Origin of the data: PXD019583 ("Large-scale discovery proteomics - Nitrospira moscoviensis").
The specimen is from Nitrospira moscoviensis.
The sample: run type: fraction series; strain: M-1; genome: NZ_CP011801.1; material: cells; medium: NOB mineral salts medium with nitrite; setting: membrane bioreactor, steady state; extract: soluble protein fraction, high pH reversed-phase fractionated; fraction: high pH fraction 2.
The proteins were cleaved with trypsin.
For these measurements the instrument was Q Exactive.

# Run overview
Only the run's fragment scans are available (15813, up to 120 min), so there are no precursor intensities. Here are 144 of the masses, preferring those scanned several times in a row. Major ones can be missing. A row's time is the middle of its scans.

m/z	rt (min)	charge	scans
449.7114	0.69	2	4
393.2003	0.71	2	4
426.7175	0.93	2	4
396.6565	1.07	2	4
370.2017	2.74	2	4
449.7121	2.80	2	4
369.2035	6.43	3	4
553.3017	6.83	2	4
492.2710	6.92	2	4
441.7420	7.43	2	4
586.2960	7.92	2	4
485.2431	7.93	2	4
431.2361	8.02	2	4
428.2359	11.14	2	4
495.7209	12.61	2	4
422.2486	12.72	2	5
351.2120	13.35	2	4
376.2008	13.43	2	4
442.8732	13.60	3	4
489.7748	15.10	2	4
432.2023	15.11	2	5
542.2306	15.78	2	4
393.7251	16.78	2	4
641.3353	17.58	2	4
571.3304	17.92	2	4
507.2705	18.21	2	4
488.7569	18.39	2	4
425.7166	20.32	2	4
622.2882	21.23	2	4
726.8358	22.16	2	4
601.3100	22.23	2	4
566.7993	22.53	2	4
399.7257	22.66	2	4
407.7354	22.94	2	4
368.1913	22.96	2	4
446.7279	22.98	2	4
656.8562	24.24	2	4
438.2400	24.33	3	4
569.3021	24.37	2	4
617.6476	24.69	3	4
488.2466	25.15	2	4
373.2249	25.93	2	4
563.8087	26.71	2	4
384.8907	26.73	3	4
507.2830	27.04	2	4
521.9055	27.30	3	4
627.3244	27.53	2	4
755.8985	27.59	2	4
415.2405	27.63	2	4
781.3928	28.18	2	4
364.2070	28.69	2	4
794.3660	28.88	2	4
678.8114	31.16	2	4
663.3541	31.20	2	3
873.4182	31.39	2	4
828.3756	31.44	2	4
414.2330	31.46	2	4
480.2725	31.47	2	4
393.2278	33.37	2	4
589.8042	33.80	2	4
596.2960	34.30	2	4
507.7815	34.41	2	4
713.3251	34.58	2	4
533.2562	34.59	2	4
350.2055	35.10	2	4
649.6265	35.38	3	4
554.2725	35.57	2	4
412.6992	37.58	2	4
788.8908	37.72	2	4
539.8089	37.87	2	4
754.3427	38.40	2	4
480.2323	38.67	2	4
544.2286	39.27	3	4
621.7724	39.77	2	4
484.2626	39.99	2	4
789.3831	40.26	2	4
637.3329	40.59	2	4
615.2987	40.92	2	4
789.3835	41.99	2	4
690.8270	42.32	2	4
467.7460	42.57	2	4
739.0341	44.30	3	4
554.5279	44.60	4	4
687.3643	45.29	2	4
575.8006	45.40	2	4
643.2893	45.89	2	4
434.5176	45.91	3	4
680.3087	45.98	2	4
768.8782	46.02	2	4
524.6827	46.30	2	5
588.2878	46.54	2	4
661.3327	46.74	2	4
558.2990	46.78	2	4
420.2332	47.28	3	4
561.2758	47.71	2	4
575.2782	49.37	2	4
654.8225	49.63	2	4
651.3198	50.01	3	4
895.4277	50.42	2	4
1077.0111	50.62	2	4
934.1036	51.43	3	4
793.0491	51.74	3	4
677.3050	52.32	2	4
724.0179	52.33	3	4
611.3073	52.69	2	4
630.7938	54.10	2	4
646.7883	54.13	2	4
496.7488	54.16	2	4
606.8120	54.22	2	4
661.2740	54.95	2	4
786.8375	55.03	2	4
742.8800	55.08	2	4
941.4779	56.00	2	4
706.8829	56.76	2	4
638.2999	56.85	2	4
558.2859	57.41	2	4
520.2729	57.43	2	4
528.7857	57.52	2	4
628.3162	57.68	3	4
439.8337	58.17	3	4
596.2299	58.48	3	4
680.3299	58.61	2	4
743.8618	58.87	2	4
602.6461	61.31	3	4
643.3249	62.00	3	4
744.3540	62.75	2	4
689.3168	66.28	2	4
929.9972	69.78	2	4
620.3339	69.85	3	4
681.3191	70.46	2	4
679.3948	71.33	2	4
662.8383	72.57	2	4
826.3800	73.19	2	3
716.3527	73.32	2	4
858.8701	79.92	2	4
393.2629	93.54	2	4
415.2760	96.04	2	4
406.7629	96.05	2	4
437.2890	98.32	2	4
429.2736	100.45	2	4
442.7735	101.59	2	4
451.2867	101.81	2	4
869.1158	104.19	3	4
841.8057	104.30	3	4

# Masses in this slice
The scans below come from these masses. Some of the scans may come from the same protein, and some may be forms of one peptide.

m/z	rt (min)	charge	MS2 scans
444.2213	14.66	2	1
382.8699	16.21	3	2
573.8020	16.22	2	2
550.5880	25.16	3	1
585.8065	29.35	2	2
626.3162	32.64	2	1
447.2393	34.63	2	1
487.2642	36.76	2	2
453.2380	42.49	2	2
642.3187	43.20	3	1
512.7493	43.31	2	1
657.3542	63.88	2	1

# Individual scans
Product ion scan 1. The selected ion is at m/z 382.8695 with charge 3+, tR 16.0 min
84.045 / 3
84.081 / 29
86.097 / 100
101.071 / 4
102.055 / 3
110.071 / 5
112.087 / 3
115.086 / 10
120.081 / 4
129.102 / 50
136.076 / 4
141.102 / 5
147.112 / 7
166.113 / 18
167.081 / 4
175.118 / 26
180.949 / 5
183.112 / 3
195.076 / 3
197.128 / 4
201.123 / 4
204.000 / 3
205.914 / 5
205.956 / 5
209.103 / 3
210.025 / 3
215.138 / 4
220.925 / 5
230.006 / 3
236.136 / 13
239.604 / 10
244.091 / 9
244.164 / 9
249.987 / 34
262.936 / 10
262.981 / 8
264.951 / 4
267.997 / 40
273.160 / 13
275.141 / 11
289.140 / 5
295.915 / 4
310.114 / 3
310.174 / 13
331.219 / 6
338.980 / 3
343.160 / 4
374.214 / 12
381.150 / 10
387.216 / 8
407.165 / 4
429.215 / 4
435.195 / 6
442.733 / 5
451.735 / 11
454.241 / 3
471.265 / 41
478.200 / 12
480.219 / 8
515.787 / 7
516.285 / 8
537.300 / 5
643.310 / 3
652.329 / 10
Potential peptides: {"GDHAVPVPAQR": "secure, 99%"}
Fragment annotation: 471.265 y4, 175.118 y1, 236.136 y4^2, 374.214 y3, 381.150 b4, 480.219 b5, 289.140 b6^2, 110.071 imm H, 101.071 imm Q, 454.241 y4-NH3, 310.114 b3, 112.087 imm R-NH3, 84.045 imm Q-NH3

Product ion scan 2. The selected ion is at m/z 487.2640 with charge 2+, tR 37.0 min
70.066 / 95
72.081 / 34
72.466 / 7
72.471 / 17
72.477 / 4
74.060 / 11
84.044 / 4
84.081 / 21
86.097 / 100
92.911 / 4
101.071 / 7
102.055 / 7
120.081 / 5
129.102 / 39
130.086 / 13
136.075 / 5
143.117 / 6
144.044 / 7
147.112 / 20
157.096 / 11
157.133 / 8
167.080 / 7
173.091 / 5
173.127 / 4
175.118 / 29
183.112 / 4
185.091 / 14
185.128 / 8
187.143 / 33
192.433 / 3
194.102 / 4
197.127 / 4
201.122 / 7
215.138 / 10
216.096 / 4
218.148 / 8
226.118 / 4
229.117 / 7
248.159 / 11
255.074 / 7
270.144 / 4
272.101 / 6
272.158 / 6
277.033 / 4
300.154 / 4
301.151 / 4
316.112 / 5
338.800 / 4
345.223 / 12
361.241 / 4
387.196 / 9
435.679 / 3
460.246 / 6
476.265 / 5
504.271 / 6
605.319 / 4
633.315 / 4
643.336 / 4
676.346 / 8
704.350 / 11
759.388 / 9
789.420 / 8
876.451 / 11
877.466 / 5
Potential peptides: {"PSLAEDLTK": "probable, 90%"}
Fragment annotation: 86.097 imm L/I, 70.066 imm P, 129.102 y1-H2O, 187.143 internal LT-CO, 84.081 imm K-NH3, 147.112 y1, 185.091 b2, 130.086 y1-NH3, 876.451 y8, 74.060 imm T, 248.159 y2, 157.096 a2, 215.138 internal LT, 676.346 y6, 157.133 internal LA-CO, 185.128 internal LA, 789.420 y7, 201.122 internal SL, 102.055 imm E, 167.080 b2-H2O, 229.117 internal DL, 272.158 internal SLA, 476.265 y4, 316.112 internal AED, 197.127 internal LT-H2O, 84.044 imm E-H2O, 173.127 internal SL-CO, 183.112 internal SL-H2O, 361.241 y3, 605.319 y5

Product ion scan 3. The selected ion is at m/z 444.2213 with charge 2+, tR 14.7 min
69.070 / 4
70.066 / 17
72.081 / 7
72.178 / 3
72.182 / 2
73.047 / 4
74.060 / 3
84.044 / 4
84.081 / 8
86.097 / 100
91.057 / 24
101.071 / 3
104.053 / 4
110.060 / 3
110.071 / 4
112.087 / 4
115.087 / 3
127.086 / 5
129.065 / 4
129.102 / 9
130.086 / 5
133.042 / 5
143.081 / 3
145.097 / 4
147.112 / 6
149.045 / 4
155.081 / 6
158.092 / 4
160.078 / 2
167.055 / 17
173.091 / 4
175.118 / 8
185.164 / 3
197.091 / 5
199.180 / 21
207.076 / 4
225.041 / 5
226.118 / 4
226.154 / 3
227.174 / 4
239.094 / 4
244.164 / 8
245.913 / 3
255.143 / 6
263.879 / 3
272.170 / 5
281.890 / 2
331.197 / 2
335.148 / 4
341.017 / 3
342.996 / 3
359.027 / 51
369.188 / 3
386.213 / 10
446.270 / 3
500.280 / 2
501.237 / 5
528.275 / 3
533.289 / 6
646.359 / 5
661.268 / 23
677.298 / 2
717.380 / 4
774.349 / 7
Potential peptides: {"LEAMGNPR": "probable, 95%"}
Fragment annotation: 86.097 imm L/I, 70.066 imm P, 386.213 y3, 175.118 y1, 774.349 y7, 255.143 y2-NH3, 272.170 y2, 104.053 imm M, 84.044 imm E-H2O, 158.092 y1-NH3, 112.087 imm R-NH3, 369.188 y3-NH3

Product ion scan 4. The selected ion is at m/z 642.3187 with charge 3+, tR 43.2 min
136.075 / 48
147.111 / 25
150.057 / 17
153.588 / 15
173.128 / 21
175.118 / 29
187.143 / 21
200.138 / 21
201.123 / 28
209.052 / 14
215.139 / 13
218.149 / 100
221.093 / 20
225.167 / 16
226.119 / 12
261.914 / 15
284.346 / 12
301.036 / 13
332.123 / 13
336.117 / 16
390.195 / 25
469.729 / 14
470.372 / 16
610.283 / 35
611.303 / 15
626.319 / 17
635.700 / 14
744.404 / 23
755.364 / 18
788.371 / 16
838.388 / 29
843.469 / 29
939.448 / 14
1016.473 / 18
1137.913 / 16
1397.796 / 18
Potential peptides: none found

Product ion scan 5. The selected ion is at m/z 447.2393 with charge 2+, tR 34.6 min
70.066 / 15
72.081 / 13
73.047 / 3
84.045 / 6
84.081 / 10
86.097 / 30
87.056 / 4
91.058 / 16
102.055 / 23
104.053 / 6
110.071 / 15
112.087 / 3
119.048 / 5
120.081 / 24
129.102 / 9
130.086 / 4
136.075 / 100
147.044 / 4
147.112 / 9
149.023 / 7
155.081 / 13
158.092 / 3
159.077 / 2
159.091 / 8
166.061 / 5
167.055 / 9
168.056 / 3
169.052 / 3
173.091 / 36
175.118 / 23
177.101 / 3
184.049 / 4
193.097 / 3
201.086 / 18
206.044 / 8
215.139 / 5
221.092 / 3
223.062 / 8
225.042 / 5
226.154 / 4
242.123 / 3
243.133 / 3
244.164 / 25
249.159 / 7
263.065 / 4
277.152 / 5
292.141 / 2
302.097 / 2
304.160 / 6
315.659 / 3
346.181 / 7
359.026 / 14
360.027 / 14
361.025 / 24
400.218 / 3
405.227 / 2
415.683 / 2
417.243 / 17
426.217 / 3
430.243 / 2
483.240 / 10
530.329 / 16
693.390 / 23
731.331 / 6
Potential peptides: {"AEYLLER": "secure, 99%"}
Fragment annotation: 136.075 imm Y, 173.091 a2, 86.097 imm L/I, 693.390 y5, 175.118 y1, 102.055 imm E, 201.086 b2, 417.243 y3, 530.329 y4, 249.159 internal YL-CO, 304.160 y2, 84.045 imm E-H2O, 277.152 internal YL, 215.139 internal LE-CO, 158.092 y1-NH3, 400.218 y3-NH3, 112.087 imm R-NH3, 243.133 internal LE

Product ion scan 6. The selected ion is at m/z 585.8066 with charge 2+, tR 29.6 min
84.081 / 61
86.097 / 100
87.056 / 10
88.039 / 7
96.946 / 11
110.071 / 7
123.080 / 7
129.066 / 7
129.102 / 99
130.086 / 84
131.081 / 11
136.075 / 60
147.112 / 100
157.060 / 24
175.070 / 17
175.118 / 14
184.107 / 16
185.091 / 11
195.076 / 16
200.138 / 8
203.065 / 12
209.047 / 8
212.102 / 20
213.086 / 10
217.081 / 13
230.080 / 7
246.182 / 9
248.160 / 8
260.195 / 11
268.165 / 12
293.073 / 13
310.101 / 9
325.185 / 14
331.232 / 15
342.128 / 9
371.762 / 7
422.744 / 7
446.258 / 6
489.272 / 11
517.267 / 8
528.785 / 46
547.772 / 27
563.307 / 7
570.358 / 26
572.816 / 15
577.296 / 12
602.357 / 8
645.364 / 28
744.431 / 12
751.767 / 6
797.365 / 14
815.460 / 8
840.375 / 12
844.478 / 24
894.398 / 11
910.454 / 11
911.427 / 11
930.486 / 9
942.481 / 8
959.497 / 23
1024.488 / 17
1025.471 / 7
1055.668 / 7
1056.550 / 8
Potential peptides: {"NPDEIRDALK": "secure, 99%"}
Fragment annotation: 86.097 imm L/I, 147.112 y1, 129.102 y1-H2O, 130.086 y1-NH3, 84.081 imm K-NH3, 528.785 y9^2, 844.478 y7, 959.497 y8, 212.102 b2, 1024.488 b9, 195.076 b2-NH3, 184.107 a2, 331.232 y3, 577.296 p-NH3^2, 840.375 b7, 185.091 internal PD-CO, 911.427 b8, 894.398 b8-NH3, 260.195 y2, 213.086 internal PD, 87.056 a1, 310.101 b3-NH3, 342.128 internal PDE, 602.357 y5, 942.481 y8-NH3, 1056.550 y9, 422.744 y7^2, 88.039 imm D, 446.258 y4

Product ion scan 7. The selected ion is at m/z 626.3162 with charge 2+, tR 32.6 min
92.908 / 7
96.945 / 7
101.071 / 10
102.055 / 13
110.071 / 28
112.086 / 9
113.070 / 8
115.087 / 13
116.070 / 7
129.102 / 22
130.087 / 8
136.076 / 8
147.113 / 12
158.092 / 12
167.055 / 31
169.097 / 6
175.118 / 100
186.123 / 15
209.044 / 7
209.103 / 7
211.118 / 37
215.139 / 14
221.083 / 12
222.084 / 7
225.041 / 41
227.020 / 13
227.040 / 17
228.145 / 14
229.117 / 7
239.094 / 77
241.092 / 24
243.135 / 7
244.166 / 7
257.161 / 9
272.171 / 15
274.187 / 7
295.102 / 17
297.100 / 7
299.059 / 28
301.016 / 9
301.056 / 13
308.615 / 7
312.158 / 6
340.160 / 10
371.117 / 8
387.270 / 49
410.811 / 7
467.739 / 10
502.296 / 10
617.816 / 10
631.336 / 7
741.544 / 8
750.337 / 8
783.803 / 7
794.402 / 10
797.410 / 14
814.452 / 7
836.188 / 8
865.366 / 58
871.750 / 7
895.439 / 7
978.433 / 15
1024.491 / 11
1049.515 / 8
Potential peptides: {"ARETYEDLVR": "secure, 99%"}
Fragment annotation: 175.118 y1, 865.366 b7, 387.270 y3, 211.118 b2-NH3, 228.145 b2, 102.055 imm E, 158.092 y1-NH3, 1024.491 y8, 340.160 b3-NH3, 794.402 y6, 502.296 y4, 112.086 imm R-NH3, 257.161 y2-NH3, 750.337 b6, 136.076 imm Y, 631.336 y5, 274.187 y2

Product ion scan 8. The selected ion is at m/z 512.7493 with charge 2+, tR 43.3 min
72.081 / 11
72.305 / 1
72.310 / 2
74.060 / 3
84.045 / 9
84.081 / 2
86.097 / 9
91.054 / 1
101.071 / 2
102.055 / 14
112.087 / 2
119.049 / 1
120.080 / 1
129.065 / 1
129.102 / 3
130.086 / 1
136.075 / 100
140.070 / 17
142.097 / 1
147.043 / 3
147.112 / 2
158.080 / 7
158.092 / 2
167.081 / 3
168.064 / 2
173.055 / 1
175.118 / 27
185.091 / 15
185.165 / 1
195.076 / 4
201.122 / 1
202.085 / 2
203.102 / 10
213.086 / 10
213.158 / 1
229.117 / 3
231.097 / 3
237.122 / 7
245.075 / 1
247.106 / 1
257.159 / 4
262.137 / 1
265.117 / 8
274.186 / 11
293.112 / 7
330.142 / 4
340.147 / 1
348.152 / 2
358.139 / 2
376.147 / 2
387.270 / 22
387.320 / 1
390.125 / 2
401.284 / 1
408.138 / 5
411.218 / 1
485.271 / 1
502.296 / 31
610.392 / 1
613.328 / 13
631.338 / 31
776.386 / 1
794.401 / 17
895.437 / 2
Against scan 7, this peptide measures about 227.13 Da lighter. Shared peaks include that scan's y1, y2, y3, y4, y5 and y6.
Potential peptides: {"ETYEDLVR": "secure, 99%"}
Fragment annotation: 136.075 imm Y, 502.296 y4, 631.338 y5, 175.118 y1, 387.270 y3, 794.401 y6, 102.055 a1, 613.328 y5-H2O, 72.081 imm V, 274.186 y2, 213.086 b2-H2O, 203.102 a2, 86.097 imm L/I, 84.045 imm E-H2O, 265.117 internal TY, 237.122 internal TY-CO, 293.112 internal YE, 408.138 internal YED, 257.159 y2-NH3, 74.060 imm T, 231.097 b2, 229.117 internal DL, 158.092 y1-NH3, 390.125 internal YED-H2O, 376.147 b3-H2O, 112.087 imm R-NH3, 213.158 internal LV, 201.122 internal DL-CO, 485.271 y4-NH3, 185.165 internal LV-CO, 245.075 internal ED, 247.106 internal TY-H2O, 776.386 y6-H2O

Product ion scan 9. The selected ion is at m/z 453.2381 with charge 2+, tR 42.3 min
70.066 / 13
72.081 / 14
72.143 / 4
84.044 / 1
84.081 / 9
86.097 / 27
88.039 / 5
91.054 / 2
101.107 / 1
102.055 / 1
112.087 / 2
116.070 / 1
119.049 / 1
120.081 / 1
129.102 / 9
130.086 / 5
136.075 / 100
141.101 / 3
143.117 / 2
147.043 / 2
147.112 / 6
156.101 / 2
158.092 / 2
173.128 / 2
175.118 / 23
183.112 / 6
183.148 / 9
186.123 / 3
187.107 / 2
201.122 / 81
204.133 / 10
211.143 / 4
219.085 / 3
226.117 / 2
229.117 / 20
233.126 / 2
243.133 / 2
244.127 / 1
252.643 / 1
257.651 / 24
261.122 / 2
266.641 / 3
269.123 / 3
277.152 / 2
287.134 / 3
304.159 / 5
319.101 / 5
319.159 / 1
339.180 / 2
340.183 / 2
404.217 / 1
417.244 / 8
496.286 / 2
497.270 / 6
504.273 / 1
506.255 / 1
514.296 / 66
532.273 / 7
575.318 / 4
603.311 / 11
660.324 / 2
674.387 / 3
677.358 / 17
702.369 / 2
Potential peptides: {"DLYPIER": "secure, 99%"}
Fragment annotation: 136.075 imm Y, 201.122 a2, 514.296 y4, 86.097 imm L/I, 257.651 y4^2, 175.118 y1, 229.117 b2, 677.358 y5, 70.066 imm P, 183.148 internal PI-CO, 417.244 y3, 497.270 y4-NH3, 304.159 y2, 88.039 a1, 211.143 internal PI, 287.134 y2-NH3, 340.183 internal PIE, 112.087 imm R-NH3, 233.126 internal YP-CO, 243.133 internal IE, 277.152 internal LY, 496.286 y4-H2O, 261.122 internal YP, 339.180 y5^2, 158.092 y1-NH3, 102.055 imm E, 84.044 imm E-H2O

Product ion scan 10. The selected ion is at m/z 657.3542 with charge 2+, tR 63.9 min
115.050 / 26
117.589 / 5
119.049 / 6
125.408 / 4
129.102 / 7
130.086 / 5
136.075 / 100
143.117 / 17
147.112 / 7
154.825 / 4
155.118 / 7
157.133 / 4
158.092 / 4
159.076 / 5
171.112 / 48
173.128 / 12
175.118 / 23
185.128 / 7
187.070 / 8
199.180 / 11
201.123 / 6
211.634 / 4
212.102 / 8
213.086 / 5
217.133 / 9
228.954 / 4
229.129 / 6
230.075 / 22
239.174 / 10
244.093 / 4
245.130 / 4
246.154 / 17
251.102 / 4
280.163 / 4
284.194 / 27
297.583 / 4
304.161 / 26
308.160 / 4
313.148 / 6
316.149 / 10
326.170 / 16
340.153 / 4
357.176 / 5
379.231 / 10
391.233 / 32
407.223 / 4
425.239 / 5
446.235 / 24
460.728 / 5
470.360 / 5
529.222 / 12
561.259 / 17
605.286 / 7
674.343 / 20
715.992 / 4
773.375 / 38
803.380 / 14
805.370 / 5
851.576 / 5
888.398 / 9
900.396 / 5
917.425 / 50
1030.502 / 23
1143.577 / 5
Potential peptides: {"VALLNEIDAEAR": "secure, 99%"}
Fragment annotation: 917.425 y8, 171.112 b2, 284.194 b3, 446.235 y4, 1030.502 y9, 175.118 y1, 674.343 y6, 143.117 a2, 561.259 y5, 246.154 y2, 803.380 y7, 229.129 y2-NH3, 900.396 y8-NH3, 357.176 internal LNE, 158.092 y1-NH3

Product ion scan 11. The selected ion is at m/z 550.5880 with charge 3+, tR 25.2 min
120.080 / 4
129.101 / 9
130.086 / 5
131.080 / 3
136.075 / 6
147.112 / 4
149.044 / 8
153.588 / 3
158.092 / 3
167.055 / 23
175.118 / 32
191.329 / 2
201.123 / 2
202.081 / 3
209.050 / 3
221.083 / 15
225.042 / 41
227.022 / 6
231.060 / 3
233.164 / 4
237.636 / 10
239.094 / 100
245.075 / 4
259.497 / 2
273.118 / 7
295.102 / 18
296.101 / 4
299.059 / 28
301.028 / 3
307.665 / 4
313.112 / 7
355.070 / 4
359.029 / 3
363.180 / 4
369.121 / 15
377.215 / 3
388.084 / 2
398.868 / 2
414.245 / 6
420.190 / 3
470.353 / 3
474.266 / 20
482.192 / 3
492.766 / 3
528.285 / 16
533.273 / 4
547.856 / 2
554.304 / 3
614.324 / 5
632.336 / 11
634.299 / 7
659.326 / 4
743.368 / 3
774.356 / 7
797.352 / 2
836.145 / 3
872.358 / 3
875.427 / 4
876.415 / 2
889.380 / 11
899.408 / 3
Potential peptides: {"RGSLNMDDEGTPTTR": "secure, 99%"}
Fragment annotation: 175.118 y1, 474.266 y4, 528.285 b5, 632.336 y6, 889.380 b8, 237.636 y4^2, 774.356 b7, 414.245 b4, 614.324 y6-H2O, 307.665 y6-H2O^2, 659.326 b6, 743.368 y7-H2O, 158.092 y1-NH3, 377.215 y3, 872.358 b8-NH3, 876.415 y8

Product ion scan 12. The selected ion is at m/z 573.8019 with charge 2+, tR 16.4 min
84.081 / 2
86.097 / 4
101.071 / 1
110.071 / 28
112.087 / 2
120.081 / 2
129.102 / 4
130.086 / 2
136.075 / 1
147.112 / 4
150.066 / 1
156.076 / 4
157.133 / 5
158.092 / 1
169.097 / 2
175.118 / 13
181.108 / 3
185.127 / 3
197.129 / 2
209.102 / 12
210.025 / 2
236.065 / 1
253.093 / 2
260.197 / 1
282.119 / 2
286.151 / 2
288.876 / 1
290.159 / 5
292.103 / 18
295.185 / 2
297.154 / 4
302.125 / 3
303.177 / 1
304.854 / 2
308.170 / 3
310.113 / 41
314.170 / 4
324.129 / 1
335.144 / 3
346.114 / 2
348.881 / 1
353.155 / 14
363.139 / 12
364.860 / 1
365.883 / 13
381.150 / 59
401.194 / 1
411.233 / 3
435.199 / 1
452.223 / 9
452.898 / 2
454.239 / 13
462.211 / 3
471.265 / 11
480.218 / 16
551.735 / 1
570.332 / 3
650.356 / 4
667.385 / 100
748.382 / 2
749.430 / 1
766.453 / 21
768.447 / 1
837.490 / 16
The same neutral mass as scan 1, in a different charge state and at about the same time. Recurring here: that scan's b3, b4, b5, y1 and y4.
Potential peptides: {"GDHAVPVPAQR": "secure, 99%"}
Fragment annotation: 667.385 y6, 381.150 b4, 310.113 b3, 110.071 imm H, 766.453 y7, 292.103 b3-H2O, 480.218 b5, 837.490 y8, 353.155 a4, 454.239 y4-NH3, 175.118 y1, 209.102 internal HA, 363.139 b4-H2O, 471.265 y4, 452.223 a5, 297.154 internal PAQ, 650.356 y6-NH3, 308.170 internal HAV, 181.108 internal HA-CO, 462.211 b5-H2O, 570.332 y5, 286.151 y2-NH3, 282.119 a3, 197.129 internal VP, 169.097 internal PA, 112.087 imm R-NH3, 253.093 internal DH, 101.071 imm Q, 303.177 y2, 324.129 internal DHA, 158.092 y1-NH3, 749.430 y7-NH3

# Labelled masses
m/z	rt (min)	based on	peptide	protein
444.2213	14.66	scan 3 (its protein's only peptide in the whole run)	LEAMGNPR	Putative phage protein Gp37/Gp68 (A0A0K2GES2) (rests on one peptide)
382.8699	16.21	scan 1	GDHAVPVPAQR	tldD
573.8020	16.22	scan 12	GDHAVPVPAQR	tldD
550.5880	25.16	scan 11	RGSLNMDDEGTPTTR	tldD
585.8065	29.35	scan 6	NPDEIRDALK	lysA
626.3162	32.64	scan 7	ARETYEDLVR	lysA
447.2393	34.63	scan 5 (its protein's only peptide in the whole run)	AEYLLER	histidine kinase (A0A0K2GHE1) (rests on one peptide)
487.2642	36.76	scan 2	PSLAEDLTK	TonB protein (A0A0K2GGK2)
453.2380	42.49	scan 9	DLYPIER	tldD
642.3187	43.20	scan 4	unknown	-
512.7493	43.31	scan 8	ETYEDLVR	lysA
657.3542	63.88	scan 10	VALLNEIDAEAR	tldD

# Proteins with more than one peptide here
- Scans 1, 9, 10, 11 and 12: 4 peptides of Putative peptidase (tldD, A0A0K2GAC9). These scans cover residues 119-129, 134-140, 151-162 and 318-332 of its 494 residues.
- Scans 6, 7 and 8: 3 peptides of Diaminopimelate decarboxylase (lysA, A0A0K2G781). These scans cover residues 107-116 and 402-411 of its 420 residues.